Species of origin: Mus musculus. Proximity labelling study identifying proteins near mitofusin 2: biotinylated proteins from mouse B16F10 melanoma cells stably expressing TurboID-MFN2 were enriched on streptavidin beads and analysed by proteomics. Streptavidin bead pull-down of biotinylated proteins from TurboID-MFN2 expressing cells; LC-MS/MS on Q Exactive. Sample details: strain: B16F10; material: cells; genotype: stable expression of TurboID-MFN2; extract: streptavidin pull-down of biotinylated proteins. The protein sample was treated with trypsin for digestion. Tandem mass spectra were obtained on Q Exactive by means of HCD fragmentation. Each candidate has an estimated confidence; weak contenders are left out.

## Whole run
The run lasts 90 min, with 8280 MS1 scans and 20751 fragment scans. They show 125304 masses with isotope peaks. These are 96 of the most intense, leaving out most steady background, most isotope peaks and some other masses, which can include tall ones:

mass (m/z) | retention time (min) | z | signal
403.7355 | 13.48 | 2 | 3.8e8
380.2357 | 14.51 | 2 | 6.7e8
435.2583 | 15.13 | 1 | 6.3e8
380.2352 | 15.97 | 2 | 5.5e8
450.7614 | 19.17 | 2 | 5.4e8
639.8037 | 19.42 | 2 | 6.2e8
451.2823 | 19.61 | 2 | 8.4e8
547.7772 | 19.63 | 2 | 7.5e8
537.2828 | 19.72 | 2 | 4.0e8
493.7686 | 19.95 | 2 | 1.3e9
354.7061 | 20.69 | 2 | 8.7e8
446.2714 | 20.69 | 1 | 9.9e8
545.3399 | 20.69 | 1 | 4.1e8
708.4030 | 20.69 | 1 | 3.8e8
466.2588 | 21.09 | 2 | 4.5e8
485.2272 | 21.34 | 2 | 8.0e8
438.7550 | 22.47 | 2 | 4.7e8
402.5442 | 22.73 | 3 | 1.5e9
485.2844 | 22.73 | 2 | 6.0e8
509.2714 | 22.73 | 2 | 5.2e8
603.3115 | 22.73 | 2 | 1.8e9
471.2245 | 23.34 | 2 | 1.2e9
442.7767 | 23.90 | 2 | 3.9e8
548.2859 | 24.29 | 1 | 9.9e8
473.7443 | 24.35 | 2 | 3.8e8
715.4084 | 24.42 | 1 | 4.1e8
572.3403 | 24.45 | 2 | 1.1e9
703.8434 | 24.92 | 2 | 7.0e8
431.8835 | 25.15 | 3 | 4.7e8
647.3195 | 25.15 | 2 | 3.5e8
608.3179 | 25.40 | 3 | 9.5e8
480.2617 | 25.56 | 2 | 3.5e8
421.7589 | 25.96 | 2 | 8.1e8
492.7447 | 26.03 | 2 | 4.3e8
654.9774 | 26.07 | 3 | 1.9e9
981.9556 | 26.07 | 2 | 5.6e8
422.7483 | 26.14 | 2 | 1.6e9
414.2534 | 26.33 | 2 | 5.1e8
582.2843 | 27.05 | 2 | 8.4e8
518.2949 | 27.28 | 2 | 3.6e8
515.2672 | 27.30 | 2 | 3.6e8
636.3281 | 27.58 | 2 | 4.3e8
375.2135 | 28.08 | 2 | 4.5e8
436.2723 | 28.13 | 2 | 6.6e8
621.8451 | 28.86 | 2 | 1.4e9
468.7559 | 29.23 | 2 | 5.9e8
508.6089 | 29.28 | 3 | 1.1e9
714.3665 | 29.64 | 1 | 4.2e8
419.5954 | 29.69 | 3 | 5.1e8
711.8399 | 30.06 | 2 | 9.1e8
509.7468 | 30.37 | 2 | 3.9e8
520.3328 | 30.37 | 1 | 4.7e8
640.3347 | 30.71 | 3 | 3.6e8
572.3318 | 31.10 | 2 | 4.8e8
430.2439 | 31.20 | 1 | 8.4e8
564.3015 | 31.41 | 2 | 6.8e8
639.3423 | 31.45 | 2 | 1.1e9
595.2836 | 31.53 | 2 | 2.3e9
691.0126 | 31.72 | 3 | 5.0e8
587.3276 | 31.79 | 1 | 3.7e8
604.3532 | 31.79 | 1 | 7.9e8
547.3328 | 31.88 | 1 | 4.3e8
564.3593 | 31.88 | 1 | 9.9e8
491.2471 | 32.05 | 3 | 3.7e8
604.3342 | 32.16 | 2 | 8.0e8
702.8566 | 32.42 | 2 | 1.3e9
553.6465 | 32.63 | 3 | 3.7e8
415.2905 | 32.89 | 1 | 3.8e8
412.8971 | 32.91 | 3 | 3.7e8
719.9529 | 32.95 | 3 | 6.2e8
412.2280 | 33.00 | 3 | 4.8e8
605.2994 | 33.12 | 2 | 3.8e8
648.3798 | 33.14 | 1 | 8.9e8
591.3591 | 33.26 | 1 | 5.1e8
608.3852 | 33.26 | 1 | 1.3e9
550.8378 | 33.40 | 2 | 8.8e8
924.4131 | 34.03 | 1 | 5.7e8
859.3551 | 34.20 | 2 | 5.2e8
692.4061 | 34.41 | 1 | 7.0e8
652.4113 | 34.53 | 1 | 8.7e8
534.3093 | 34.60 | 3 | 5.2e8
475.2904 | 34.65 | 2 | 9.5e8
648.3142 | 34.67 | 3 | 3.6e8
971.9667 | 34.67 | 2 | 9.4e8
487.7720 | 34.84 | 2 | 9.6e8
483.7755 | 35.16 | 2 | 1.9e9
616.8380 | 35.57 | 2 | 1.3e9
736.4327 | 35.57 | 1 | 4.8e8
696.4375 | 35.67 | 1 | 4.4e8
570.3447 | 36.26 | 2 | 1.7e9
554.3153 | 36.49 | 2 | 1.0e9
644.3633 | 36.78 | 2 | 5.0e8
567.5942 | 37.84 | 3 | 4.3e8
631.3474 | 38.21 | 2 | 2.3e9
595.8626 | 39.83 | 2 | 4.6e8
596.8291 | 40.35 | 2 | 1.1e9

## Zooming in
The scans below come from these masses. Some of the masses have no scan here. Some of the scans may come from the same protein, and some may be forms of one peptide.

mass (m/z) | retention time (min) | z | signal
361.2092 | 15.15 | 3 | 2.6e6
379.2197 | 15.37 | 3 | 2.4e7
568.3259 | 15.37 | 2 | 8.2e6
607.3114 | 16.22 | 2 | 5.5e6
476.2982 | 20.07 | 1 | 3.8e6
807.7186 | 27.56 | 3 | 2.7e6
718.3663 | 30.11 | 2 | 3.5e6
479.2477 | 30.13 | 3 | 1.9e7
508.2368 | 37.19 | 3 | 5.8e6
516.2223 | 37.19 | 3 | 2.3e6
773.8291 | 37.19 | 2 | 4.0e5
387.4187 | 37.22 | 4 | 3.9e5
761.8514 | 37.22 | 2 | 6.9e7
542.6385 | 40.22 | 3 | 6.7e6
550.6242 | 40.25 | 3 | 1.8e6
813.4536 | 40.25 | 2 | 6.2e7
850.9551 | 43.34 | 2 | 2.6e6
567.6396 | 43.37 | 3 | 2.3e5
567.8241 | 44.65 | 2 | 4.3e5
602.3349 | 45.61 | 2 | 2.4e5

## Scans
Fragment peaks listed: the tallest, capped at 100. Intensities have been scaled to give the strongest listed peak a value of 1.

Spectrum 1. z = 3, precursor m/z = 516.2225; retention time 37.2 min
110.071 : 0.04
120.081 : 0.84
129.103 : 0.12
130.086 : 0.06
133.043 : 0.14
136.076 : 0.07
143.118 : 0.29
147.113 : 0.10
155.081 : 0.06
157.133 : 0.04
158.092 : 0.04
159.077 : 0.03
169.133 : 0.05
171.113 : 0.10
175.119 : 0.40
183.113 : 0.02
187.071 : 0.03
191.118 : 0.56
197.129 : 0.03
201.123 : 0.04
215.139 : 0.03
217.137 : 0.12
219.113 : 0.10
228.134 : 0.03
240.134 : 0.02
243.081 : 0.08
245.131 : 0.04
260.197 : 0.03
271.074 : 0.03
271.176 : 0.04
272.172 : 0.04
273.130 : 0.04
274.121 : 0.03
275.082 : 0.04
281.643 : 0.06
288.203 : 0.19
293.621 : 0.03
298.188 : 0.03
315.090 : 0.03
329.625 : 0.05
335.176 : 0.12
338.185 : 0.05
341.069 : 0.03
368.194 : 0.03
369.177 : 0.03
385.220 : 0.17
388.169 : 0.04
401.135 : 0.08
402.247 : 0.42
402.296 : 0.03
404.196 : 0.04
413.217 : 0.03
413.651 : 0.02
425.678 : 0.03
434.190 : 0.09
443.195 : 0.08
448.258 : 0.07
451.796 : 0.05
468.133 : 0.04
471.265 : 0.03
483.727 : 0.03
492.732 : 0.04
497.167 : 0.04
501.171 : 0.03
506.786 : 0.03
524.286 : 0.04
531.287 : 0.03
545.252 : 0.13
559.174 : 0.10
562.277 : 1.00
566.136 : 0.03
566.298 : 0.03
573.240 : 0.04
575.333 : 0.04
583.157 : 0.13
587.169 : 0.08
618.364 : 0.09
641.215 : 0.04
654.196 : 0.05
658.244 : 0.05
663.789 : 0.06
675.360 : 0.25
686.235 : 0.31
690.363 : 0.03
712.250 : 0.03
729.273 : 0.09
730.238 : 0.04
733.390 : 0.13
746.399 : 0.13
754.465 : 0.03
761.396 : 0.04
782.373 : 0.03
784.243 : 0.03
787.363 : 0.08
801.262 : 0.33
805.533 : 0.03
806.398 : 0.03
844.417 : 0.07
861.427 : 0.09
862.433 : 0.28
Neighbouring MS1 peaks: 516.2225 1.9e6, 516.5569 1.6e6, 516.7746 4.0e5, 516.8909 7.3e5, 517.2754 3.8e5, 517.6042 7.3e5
Labelled peaks: 120.081 is imm F; 133.043 is imm C(cam); 158.092 is y1-NH3; 159.077 is DA-CO internal; 175.119 is y1; 187.071 is DA internal; 191.118 is a2; 219.113 is b2; 228.134 is NL internal; 271.176 is y2-NH3; 273.130 is y4-NH3²⁺; 274.121 is LC[Carbamidomethyl] internal; 275.082 is C[Carbamidomethyl]N internal; 281.643 is y4²⁺; 288.203 is y2; 338.185 is y5²⁺; 385.220 is y3-NH3; 402.247 is y3; 468.133 is D[Cation:Al]NDV internal; 545.252 is y4-NH3; 559.174 is a5; 562.277 is y4; 587.169 is b5; 658.244 is a6; 675.360 is y5; 686.235 is b6; 746.399 is y6; 784.243 is b7-NH3; 801.262 is b7; 861.427 is y7
Peptide: AFDNDVDALC[Carbamidomethyl]NLR and an aluminium ion in place of three protons (+23.958 Da), position not fixed by the fragments
Certainty: good, 90%
From: Propionyl-CoA carboxylase beta chain, mitochondrial (Pccb, Q99MN9)

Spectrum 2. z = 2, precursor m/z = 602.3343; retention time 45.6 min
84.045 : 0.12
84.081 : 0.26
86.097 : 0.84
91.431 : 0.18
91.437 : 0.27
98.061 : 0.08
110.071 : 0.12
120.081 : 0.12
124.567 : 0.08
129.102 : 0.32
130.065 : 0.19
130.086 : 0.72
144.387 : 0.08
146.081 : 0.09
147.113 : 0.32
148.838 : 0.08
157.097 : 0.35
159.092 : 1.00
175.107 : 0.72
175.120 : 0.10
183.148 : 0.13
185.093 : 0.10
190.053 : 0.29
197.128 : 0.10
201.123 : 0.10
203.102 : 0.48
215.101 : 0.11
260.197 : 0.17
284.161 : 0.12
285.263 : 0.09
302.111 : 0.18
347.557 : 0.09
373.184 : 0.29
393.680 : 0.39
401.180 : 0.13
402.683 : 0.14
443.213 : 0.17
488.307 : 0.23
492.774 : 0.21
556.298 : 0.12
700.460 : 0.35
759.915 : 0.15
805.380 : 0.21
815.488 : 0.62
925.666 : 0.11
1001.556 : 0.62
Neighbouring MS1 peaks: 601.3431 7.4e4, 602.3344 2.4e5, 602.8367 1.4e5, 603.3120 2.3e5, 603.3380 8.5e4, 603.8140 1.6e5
Labelled peaks: 84.081 is imm K-NH3; 86.097 is imm L/I; 129.102 is y1-H2O; 130.086 is y1-NH3; 147.113 is y1; 159.092 is imm W; 175.107 is a2; 185.093 is b2-H2O; 203.102 is b2; 215.101 is DV internal; 260.197 is y2; 302.111 is WD internal; 401.180 is WDV internal; 443.213 is DVID internal; 488.307 is y4; 492.774 is y8-NH3²⁺; 700.460 is y6; 815.488 is y7
Peptide: TTWDVIDIIK
Certainty: firm, 99%
From: Pericentrin (Pcnt, P48725)

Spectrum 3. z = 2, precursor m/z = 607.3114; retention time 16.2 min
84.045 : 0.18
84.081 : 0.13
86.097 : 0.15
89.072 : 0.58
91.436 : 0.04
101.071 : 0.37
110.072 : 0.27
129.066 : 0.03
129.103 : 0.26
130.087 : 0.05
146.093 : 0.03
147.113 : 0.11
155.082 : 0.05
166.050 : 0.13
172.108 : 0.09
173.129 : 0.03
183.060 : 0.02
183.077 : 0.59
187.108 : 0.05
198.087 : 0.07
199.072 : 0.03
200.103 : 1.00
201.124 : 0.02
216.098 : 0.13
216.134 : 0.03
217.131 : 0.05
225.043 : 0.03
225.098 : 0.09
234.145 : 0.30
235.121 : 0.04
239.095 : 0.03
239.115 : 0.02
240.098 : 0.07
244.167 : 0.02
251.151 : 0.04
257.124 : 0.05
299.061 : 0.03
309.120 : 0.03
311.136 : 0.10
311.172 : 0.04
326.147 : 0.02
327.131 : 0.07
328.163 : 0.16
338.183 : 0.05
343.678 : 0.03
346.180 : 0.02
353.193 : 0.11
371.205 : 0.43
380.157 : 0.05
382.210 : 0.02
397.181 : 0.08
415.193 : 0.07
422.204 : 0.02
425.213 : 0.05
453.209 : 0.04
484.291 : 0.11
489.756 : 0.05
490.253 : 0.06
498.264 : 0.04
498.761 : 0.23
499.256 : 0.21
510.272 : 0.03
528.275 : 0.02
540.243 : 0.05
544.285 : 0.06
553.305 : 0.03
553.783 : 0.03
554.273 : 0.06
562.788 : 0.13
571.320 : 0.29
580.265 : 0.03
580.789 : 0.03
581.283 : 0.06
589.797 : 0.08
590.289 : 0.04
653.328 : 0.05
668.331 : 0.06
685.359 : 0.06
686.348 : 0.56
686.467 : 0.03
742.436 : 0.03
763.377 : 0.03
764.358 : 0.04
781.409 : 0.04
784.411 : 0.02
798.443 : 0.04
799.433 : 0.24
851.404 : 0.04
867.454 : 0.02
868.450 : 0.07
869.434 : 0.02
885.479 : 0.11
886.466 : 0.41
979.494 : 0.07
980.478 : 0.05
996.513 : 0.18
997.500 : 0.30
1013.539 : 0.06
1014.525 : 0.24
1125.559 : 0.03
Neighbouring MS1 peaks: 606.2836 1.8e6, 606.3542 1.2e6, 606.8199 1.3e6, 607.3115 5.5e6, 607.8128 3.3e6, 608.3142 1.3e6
Labelled peaks: nothing assigned
Peptide: unidentified
Several fragments fit a peptide of similar m/z: AQQSLNSIHSK [z=2] - 147.113 is y1; 200.103 is b2; 234.145 is y2; 328.163 is b3; 371.205 is y3; 415.193 is b4; 484.291 is y4; 528.275 is b5; 571.320 is y5; 685.359 is y6; 798.443 is y7; 885.479 is y8; 979.494 is b9; 1013.539 is y9

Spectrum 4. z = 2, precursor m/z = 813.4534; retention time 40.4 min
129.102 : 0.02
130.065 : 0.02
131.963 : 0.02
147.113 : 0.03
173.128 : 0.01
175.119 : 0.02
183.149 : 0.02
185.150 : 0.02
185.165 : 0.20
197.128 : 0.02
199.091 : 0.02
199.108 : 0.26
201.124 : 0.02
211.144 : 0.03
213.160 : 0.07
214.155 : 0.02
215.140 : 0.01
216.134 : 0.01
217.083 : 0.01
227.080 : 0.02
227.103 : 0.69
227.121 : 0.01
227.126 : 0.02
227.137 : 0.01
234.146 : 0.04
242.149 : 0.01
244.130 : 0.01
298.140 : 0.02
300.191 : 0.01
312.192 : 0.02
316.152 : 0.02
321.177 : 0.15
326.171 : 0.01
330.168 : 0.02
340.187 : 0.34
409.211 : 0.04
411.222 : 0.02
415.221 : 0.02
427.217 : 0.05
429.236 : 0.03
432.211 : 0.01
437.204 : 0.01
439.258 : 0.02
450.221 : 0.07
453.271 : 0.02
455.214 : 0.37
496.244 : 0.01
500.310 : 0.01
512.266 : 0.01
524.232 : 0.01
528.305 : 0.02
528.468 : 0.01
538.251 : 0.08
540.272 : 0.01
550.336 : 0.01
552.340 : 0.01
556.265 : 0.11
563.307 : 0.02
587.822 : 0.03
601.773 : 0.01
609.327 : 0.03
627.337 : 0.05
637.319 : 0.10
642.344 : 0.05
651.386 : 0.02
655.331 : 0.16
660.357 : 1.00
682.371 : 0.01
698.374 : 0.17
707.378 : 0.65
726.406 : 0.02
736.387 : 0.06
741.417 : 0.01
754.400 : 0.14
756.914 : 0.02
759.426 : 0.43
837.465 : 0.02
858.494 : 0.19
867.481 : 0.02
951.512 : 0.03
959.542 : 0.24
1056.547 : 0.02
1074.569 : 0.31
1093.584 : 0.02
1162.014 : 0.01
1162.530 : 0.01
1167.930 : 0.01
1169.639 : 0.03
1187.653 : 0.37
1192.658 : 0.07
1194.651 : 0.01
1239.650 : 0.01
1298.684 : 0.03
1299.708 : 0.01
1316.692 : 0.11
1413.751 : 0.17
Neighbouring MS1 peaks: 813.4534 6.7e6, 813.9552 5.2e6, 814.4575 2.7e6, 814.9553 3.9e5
Labelled peaks: 129.102 is y1-H2O; 147.113 is y1; 173.128 is TV-CO internal; 183.149 is PL-CO internal; 185.165 is a2; 197.128 is VP internal; 199.108 is PE-CO internal; 201.124 is TV internal; 211.144 is PL internal; 213.160 is b2; 216.134 is y2-H2O; 217.083 is DT internal; 227.103 is PE internal; 234.146 is y2; 298.140 is DTV-H2O internal; 300.191 is TVV internal; 316.152 is DTV internal; 321.177 is y3; 326.171 is VPE internal; 330.168 is LDT internal; 340.187 is PEL internal; 415.221 is DTVV internal; 427.217 is PLES internal; 429.236 is LDTV internal; 432.211 is y4-H2O; 439.258 is b4; 450.221 is y4; 455.214 is PELD internal; 552.340 is b5; 556.265 is PELDT internal; 563.307 is y5; 642.344 is y6-H2O; 655.331 is PELDTV internal; 660.357 is y6; 698.374 is y13-H2O²⁺; 707.378 is y13²⁺; 741.417 is y7-H2O; 756.914 is y14²⁺; 759.426 is y7; 858.494 is y8; 867.481 is b8; 959.542 is y9; 1074.569 is y10; 1169.639 is y11-H2O; 1187.653 is y11; 1298.684 is y12-H2O; 1316.692 is y12; 1413.751 is y13
Peptide: LVPELDTVVPLESSK
Certainty: firm, 99%
From: Propionyl-CoA carboxylase beta chain, mitochondrial (Pccb, Q99MN9)

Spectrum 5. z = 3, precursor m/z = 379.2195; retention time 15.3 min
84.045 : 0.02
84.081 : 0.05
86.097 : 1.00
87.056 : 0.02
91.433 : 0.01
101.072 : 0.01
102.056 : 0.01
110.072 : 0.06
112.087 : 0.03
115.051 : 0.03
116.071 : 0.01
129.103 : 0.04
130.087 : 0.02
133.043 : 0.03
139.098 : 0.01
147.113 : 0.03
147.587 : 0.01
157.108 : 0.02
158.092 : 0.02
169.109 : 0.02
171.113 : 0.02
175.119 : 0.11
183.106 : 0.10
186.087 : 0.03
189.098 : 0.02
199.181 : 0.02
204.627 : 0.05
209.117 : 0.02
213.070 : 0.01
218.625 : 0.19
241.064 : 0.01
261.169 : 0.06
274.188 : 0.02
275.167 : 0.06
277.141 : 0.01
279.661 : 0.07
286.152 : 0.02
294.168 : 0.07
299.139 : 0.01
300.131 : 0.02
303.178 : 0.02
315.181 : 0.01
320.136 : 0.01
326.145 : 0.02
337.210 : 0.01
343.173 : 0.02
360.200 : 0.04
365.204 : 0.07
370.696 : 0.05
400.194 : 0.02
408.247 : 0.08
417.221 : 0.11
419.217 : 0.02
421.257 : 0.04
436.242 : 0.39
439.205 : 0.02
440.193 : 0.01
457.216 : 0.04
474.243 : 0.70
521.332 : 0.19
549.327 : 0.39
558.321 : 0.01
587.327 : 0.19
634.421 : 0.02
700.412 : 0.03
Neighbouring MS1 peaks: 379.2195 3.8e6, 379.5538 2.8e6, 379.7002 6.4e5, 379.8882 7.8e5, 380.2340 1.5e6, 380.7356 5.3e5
Labelled peaks: 84.045 is imm Q-NH3; 86.097 is imm L/I; 87.056 is GG-CO internal; 101.072 is imm Q; 110.072 is imm H; 112.087 is imm R-NH3; 115.051 is GG internal; 147.587 is b2²⁺; 157.108 is y1-H2O; 158.092 is y1-NH3; 171.113 is LG internal; 175.119 is y1; 183.106 is b3²⁺; 186.087 is GQ internal; 209.117 is y4²⁺; 218.625 is b4²⁺; 275.167 is b5²⁺; 277.141 is b2-NH3; 286.152 is y2-NH3; 294.168 is b2; 300.131 is GGGQ internal; 303.178 is y2; 337.210 is a3; 343.173 is y3-NH3; 360.200 is y3; 365.204 is b3; 400.194 is y4-NH3; 408.247 is a4; 417.221 is y4; 419.217 is b4-NH3; 436.242 is b4; 457.216 is y5-NH3; 474.243 is y5; 521.332 is a5; 549.327 is b5; 587.327 is y6; 700.412 is y7
Peptide: RHAALLGGGQR
Certainty: firm, 99%
From: Propionyl-CoA carboxylase beta chain, mitochondrial (Pccb, Q99MN9)

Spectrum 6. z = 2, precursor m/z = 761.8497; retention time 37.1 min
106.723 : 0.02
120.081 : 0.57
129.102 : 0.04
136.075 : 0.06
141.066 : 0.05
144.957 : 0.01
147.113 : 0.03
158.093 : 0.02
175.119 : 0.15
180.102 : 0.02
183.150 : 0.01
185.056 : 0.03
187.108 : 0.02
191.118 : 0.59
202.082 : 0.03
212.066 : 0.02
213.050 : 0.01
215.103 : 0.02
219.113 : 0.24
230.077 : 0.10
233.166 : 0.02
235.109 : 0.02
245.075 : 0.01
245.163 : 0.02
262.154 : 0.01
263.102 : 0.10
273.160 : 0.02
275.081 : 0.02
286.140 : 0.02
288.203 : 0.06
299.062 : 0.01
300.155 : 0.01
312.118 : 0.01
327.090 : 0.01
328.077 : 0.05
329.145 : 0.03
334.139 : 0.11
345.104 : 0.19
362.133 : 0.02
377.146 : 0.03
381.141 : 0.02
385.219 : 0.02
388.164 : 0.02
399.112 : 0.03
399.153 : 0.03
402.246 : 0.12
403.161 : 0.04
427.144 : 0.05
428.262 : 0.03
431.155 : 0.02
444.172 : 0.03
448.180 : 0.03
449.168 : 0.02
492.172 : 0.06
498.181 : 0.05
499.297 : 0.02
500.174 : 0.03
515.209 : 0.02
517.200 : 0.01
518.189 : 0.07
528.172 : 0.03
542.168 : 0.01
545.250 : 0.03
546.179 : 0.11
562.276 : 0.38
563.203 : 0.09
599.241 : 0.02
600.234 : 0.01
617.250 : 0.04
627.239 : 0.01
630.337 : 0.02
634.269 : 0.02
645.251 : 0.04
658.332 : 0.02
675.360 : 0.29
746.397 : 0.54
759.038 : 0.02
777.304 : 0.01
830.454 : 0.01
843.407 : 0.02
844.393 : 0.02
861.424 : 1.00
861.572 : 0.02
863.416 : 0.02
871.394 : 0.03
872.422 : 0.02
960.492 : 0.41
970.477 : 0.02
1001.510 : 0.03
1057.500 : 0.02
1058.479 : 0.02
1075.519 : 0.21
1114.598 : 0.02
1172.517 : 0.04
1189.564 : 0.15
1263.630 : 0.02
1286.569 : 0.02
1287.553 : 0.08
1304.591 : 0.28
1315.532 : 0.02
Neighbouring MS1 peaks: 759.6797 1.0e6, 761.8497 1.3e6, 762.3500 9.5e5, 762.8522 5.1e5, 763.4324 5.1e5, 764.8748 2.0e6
Compared with scan 1, the neutral mass is about 23.96 Da lighter. The peaks in common include scan 1's b2, y1, y2, y3, y4, y5, y6 and y7. Shifted by that mass: that scan's b7 to 777.304.
Labelled peaks: 120.081 is imm F; 158.093 is y1-NH3; 175.119 is y1; 187.108 is DV-CO internal; 191.118 is a2; 202.082 is DN-CO internal; 215.103 is DV internal; 219.113 is b2; 230.077 is DN internal; 235.109 is FD-CO internal; 263.102 is FD internal; 275.081 is C[Carbamidomethyl]N internal; 286.140 is VDA internal; 288.203 is y2; 300.155 is DAL internal; 329.145 is NDV internal; 334.139 is b3; 345.104 is DND internal; 377.146 is FDN internal; 385.219 is y3-NH3; 388.164 is LC[Carbamidomethyl]N internal; 402.246 is y3; 431.155 is b4-NH3; 444.172 is DNDV internal; 448.180 is b4; 492.172 is FDND internal; 545.250 is y4-NH3; 546.179 is b5-NH3; 562.276 is y4; 645.251 is b6-NH3; 658.332 is y5-NH3; 675.360 is y5; 746.397 is y6; 777.304 is b7; 843.407 is y7-H2O; 844.393 is y7-NH3; 861.424 is y7; 960.492 is y8; 1057.500 is y9-H2O; 1075.519 is y9; 1189.564 is y10; 1286.569 is y11-H2O; 1287.553 is y11-NH3; 1304.591 is y11
Peptide: AFDNDVDALC[Carbamidomethyl]NLR
Certainty: firm, 99%
From: Propionyl-CoA carboxylase beta chain, mitochondrial (Pccb, Q99MN9)

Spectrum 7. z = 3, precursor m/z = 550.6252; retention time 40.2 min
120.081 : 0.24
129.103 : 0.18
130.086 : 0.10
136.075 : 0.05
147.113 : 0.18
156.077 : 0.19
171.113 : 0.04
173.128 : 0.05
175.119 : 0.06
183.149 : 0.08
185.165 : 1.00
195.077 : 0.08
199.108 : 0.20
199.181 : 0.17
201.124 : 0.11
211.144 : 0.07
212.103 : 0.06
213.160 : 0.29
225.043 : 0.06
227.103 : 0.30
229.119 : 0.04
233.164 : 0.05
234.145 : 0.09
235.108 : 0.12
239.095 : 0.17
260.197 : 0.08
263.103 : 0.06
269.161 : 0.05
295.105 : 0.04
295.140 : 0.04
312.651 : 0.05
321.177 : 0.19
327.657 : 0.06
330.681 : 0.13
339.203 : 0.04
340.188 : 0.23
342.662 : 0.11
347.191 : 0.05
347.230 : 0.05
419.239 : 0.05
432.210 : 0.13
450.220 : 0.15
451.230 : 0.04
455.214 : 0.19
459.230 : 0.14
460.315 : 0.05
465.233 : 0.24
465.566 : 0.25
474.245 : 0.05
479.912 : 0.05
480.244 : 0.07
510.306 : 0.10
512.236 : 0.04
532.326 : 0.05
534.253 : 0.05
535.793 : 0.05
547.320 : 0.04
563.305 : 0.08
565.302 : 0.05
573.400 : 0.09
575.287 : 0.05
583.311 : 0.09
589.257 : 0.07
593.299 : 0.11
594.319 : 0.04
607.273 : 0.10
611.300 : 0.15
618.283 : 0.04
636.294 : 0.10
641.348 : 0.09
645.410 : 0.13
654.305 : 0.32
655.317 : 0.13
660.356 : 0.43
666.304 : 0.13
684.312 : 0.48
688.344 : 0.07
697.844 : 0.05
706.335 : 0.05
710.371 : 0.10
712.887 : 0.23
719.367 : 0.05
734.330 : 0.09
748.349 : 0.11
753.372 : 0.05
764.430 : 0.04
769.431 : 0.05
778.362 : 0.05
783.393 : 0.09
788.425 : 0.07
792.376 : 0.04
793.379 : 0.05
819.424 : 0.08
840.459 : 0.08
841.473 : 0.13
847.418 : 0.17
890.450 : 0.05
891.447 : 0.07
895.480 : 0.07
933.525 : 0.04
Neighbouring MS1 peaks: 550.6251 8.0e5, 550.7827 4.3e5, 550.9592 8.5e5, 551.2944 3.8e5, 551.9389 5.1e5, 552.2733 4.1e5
Compared with scan 4, this peptide measures about 23.96 Da heavier. Shared peaks include that scan's b2, y1, y2, y3, y4, y5 and y6. Moved by the same mass: scan 4's b8 to 891.447.
Labelled peaks: 129.103 is y1-H2O; 130.086 is y1-NH3; 147.113 is y1; 185.165 is a2; 213.160 is b2; 234.145 is y2; 321.177 is y3; 330.681 is y6²⁺; 340.188 is PLE internal; 432.210 is y4-H2O; 450.220 is y4; 563.305 is y5; 660.356 is y6; 792.376 is b7; 841.473 is y8-NH3; 891.447 is b8
Peptide: LVPELDTVVPLESSK with an aluminium ion in place of three protons (+23.958 Da) (unlocalised)
Certainty: good, 90%
From: Propionyl-CoA carboxylase beta chain, mitochondrial (Pccb, Q99MN9)

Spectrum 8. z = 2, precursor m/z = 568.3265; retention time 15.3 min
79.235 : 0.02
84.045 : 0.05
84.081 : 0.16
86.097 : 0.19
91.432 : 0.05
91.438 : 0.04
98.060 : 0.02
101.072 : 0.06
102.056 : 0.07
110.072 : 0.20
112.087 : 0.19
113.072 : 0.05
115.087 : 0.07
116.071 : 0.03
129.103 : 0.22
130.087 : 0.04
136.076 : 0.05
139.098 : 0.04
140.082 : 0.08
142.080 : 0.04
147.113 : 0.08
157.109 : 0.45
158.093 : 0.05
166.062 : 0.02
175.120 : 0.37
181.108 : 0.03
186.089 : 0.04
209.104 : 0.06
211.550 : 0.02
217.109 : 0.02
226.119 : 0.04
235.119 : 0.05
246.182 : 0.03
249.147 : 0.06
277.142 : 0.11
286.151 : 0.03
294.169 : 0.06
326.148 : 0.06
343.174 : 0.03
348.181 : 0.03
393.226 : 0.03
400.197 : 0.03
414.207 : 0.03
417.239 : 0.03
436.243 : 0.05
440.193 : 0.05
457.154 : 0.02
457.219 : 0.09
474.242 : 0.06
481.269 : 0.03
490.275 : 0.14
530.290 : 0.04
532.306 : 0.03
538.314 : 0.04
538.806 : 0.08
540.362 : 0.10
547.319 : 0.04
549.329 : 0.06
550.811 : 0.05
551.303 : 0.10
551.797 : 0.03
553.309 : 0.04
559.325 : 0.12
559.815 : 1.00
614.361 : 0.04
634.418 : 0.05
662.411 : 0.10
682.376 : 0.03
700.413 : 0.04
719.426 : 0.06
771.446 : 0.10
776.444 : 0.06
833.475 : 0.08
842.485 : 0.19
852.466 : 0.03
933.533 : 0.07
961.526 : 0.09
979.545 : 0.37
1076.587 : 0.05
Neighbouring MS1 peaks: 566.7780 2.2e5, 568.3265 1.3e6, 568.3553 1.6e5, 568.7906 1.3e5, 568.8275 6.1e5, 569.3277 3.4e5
Same neutral mass as scan 5, at another charge and at about the same time. Recurring here: scan 5's b2, b4, b5, y1, y5 and y7.
Labelled peaks: 84.045 is imm Q-NH3; 86.097 is imm L/I; 101.072 is imm Q; 110.072 is imm H; 112.087 is imm R-NH3; 157.109 is y1-H2O; 158.093 is y1-NH3; 175.120 is y1; 181.108 is HA-CO internal; 186.089 is GQ internal; 209.104 is HA internal; 277.142 is b2-NH3; 286.151 is y2-NH3; 294.169 is b2; 343.174 is y3-NH3; 348.181 is b3-NH3; 393.226 is HAAL internal; 400.197 is y4-NH3; 417.239 is b9²⁺; 436.243 is b4; 457.219 is y5-NH3; 474.242 is y5; 481.269 is b10²⁺; 490.275 is y10²⁺; 532.306 is b5-NH3; 549.329 is b5; 559.325 is prec-H2O²⁺; 559.815 is prec-NH3²⁺; 634.418 is a6; 662.411 is b6; 700.413 is y7; 719.426 is b7; 771.446 is y8; 776.444 is b8; 833.475 is b9; 842.485 is y9; 933.533 is a10; 961.526 is b10; 979.545 is y10
Peptide: RHAALLGGGQR
Certainty: firm, 99%
From: Propionyl-CoA carboxylase beta chain, mitochondrial (Pccb, Q99MN9)

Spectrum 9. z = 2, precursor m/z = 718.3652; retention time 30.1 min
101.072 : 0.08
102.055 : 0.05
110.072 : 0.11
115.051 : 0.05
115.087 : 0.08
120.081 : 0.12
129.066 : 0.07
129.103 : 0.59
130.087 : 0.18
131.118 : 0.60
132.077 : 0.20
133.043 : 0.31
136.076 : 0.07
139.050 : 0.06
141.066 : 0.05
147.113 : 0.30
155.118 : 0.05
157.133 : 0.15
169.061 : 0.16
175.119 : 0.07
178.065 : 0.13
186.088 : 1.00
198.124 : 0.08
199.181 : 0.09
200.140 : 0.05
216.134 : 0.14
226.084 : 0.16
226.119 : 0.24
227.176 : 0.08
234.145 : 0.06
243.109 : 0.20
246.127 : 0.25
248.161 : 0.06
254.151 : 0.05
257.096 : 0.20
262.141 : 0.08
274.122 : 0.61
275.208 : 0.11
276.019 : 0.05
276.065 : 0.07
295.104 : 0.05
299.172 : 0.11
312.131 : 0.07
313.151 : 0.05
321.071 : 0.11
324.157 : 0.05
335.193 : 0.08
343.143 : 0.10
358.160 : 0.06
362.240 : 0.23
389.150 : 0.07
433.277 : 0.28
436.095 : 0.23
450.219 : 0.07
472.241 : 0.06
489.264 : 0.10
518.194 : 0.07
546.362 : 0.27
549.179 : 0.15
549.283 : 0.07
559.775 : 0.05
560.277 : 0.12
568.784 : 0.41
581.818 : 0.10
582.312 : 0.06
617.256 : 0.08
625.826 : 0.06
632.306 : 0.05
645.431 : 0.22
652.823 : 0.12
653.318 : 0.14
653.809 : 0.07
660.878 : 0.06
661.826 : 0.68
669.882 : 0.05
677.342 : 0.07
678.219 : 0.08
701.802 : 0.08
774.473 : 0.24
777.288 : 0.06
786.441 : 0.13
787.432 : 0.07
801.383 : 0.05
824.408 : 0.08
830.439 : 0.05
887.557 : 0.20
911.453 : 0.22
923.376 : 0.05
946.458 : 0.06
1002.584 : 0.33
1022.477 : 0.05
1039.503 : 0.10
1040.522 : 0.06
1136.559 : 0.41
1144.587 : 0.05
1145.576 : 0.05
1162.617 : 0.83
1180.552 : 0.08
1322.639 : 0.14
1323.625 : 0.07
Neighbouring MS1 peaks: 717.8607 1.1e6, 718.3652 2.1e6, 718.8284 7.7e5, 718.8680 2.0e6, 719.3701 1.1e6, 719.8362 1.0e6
Labelled peaks: 102.055 is imm E; 129.103 is y1-H2O; 130.087 is y1-NH3; 133.043 is imm C(cam); 147.113 is y1; 246.127 is a2; 274.122 is b2; 275.208 is y2; 358.160 is DLE internal; 362.240 is y3; 389.150 is C[Carbamidomethyl]DL internal; 433.277 is y4; 436.095 is C[Carbamidomethyl]C[Carbamidomethyl]D internal; 518.194 is C[Carbamidomethyl]DLE internal; 546.362 is y5; 549.179 is b4; 645.431 is y6; 652.823 is y11-H2O²⁺; 653.318 is y11-NH3²⁺; 661.826 is y11²⁺; 774.473 is y7; 887.557 is y8; 1002.584 is y9; 1162.617 is y10; 1322.639 is y11
Peptide: IC[Carbamidomethyl]C[Carbamidomethyl]DLEVLASKK
Certainty: firm, 99%
From: Propionyl-CoA carboxylase beta chain, mitochondrial (Pccb, Q99MN9)

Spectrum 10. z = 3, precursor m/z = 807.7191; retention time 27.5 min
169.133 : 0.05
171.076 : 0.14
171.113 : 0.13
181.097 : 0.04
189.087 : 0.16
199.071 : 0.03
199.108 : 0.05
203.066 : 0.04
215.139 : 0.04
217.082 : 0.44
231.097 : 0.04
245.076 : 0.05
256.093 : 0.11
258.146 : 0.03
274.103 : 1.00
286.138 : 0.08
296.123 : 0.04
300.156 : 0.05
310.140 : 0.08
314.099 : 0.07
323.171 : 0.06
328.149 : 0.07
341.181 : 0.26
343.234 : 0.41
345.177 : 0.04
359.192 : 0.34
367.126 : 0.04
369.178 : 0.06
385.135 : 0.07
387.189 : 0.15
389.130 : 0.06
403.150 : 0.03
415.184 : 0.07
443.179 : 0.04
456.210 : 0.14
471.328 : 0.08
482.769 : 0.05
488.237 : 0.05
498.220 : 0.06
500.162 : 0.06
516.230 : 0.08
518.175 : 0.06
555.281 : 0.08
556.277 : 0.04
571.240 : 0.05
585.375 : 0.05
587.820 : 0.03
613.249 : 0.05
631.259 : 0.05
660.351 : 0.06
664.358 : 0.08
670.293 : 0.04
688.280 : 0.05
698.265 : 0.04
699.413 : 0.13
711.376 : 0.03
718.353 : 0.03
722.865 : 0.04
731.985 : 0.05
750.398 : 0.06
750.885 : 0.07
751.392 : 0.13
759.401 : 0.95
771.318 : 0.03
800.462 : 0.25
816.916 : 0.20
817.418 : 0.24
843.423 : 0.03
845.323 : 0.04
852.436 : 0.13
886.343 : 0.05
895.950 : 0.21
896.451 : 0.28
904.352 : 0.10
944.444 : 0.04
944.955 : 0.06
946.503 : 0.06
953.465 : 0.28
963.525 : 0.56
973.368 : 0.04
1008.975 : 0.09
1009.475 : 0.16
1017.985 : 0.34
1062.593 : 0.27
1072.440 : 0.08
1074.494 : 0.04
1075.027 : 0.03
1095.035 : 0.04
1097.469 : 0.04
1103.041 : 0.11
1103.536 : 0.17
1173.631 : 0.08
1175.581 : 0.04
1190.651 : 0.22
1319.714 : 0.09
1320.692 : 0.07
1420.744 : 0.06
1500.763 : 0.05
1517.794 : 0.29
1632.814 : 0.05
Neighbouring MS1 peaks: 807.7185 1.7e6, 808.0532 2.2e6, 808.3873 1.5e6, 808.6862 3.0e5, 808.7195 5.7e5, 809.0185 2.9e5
Labelled peaks: 171.113 is GL internal; 181.097 is PT-H2O internal; 189.087 is a2; 199.071 is b2-H2O; 199.108 is PT internal; 203.066 is DS internal; 217.082 is b2; 231.097 is TE internal; 245.076 is ED internal; 256.093 is b3-H2O; 274.103 is b3; 286.138 is DGL internal; 300.156 is GLE internal; 310.140 is PTE-H2O internal; 328.149 is PTE internal; 343.234 is y3; 359.192 is a4; 369.178 is b4-H2O; 387.189 is b4; 389.130 is DSAD internal; 415.184 is DGLE internal; 443.179 is DPTE internal; 456.210 is PTEQ internal; 471.328 is y4; 488.237 is a5; 498.220 is b5-H2O; 516.230 is b5; 555.281 is PTEQV internal; 585.375 is y5; 613.249 is b6-H2O; 631.259 is b6; 660.351 is y11²⁺; 699.413 is y6; 750.398 is y13-H2O²⁺; 750.885 is y13-NH3²⁺; 759.401 is y13²⁺; 771.318 is b8-H2O; 800.462 is y7; 816.916 is y14²⁺; 817.418 is y14²⁺+i; 843.423 is y15-H2O²⁺; 852.436 is y15²⁺; 886.343 is b9-H2O; 895.950 is y16²⁺; 896.451 is y16²⁺+i; 904.352 is b9; 944.955 is y17-NH3²⁺; 946.503 is y8-NH3; 953.465 is y17²⁺; 963.525 is y8; 1008.975 is y18-H2O²⁺; 1009.475 is y18-NH3²⁺; 1017.985 is y18²⁺; 1062.593 is y9; 1103.041 is y20²⁺; 1103.536 is y20²⁺+i; 1173.631 is y10-NH3; 1190.651 is y10; 1420.744 is y12; 1500.763 is y13-NH3; 1517.794 is y13; 1632.814 is y14
Peptide: TDGLEDSADPTEQVYTNNKPVK
Certainty: firm, 99%
From: RNA/RNP complex-1-interacting phosphatase (Dusp11, Q6NXK5)

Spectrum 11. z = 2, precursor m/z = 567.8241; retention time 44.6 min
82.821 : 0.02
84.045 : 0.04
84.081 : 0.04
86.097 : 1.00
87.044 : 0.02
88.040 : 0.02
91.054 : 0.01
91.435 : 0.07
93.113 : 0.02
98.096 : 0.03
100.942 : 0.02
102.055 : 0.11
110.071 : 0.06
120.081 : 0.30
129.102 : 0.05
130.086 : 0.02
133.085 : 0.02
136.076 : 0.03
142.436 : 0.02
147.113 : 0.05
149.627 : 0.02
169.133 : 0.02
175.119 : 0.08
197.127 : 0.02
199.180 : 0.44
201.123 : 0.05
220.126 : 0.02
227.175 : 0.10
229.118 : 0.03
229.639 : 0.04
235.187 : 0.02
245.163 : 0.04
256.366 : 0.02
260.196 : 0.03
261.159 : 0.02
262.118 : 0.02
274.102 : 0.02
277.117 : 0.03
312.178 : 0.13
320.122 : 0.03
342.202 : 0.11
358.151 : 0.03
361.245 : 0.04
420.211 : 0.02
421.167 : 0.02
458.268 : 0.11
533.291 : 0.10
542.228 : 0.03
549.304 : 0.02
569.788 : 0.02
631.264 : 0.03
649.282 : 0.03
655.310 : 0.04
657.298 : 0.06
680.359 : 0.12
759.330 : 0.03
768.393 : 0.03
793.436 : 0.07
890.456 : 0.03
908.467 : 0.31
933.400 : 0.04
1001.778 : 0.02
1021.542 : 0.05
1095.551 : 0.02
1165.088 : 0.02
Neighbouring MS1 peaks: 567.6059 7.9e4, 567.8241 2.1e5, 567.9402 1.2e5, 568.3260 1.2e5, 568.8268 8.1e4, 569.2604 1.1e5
Labelled peaks: 84.081 is imm K-NH3; 86.097 is imm L/I; 88.040 is imm D; 120.081 is imm F; 129.102 is y1-H2O; 130.086 is y1-NH3; 147.113 is y1; 199.180 is a2; 201.123 is LD-CO internal; 227.175 is b2; 229.118 is LD internal; 260.196 is y2; 261.159 is LF internal; 274.102 is GDT internal; 320.122 is FGD internal; 342.202 is b3; 361.245 is y3; 533.291 is y5; 680.359 is y6; 793.436 is y7; 890.456 is y8-H2O; 908.467 is y8; 1021.542 is y9
Peptide: LLDLFGDTLK
Certainty: firm, 99%
From: Pericentrin (Pcnt, P48725)

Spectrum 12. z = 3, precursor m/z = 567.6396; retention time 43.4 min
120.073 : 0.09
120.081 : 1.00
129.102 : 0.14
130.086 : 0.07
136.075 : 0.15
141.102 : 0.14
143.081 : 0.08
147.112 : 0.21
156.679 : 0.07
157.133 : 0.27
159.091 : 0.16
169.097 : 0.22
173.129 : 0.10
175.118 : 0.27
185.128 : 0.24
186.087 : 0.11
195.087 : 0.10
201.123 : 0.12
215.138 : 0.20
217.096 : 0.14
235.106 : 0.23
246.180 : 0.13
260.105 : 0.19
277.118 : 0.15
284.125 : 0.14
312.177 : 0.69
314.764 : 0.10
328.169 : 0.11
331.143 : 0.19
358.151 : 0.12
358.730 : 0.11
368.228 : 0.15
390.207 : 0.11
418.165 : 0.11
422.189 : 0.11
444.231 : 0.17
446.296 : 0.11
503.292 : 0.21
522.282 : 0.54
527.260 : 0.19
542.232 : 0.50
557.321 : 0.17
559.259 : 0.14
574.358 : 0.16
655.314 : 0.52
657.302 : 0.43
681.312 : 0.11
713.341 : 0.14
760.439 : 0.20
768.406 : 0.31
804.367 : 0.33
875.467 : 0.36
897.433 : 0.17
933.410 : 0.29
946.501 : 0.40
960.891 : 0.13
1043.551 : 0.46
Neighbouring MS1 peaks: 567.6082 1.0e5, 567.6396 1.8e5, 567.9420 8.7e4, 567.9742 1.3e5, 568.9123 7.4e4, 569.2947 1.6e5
Labelled peaks: 129.102 is y1-H2O; 130.086 is y1-NH3; 147.112 is y1; 157.133 is a2; 159.091 is imm W; 173.129 is y3²⁺; 185.128 is b2; 215.138 is y4-NH3²⁺; 246.180 is y2; 260.105 is AGM internal; 284.125 is PAD internal; 331.143 is AGMA internal; 444.231 is b5; 446.296 is y4; 522.282 is y9²⁺; 557.321 is b6; 574.358 is y5; 760.439 is y6; 875.467 is y7; 946.501 is y8; 1043.551 is y9
Peptide: LAGMALTPADWQTVVK
Certainty: firm, 99%
From: IgE-binding protein (Iap, P03975)

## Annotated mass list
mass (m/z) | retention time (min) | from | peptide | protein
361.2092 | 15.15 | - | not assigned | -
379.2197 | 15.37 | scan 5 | RHAALLGGGQR | Pccb
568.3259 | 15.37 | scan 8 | RHAALLGGGQR | Pccb
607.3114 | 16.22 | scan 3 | not assigned | -
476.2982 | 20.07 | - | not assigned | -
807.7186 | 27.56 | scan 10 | TDGLEDSADPTEQVYTNNKPVK | Dusp11
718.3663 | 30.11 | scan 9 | IC[Carbamidomethyl]C[Carbamidomethyl]DLEVLASKK | Pccb
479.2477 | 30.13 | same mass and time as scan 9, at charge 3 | IC[Carbamidomethyl]C[Carbamidomethyl]DLEVLASKK | Pccb
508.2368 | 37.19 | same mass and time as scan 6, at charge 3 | AFDNDVDALC[Carbamidomethyl]NLR | Pccb
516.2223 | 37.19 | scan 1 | AFDNDVDALC[Carbamidomethyl]NLR with an aluminium ion in place of three protons (+23.958 Da) (unlocalised) | Pccb
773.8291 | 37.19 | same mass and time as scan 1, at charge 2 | AFDNDVDALC[Carbamidomethyl]NLR + an aluminium ion in place of three protons (+23.958 Da) (site open) | Pccb
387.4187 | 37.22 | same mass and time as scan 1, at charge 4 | AFDNDVDALC[Carbamidomethyl]NLR with an aluminium ion in place of three protons (+23.958 Da); the site is not settled | Pccb
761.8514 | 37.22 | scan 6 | AFDNDVDALC[Carbamidomethyl]NLR | Pccb
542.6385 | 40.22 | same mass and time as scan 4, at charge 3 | LVPELDTVVPLESSK | Pccb
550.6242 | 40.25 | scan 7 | LVPELDTVVPLESSK with an aluminium ion in place of three protons (+23.958 Da) (unlocalised) | Pccb
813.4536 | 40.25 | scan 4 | LVPELDTVVPLESSK | Pccb
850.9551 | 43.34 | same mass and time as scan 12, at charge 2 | LAGMALTPADWQTVVK | Iap
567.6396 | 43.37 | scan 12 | LAGMALTPADWQTVVK | Iap
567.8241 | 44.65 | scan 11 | LLDLFGDTLK | Pcnt
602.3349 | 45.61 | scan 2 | TTWDVIDIIK | Pcnt

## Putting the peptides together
- Scans 1, 4, 5, 6, 7, 8 and 9: 4 peptides of Propionyl-CoA carboxylase beta chain, mitochondrial (Pccb, Q99MN9). These scans cover residues 45-55, 262-274, 300-314 and 517-528 of its 541 residues.
- Scans 2 and 11: 2 peptides of Pericentrin (Pcnt, P48725). These scans cover residues 939-948 and 1791-1800 of its 2898 residues.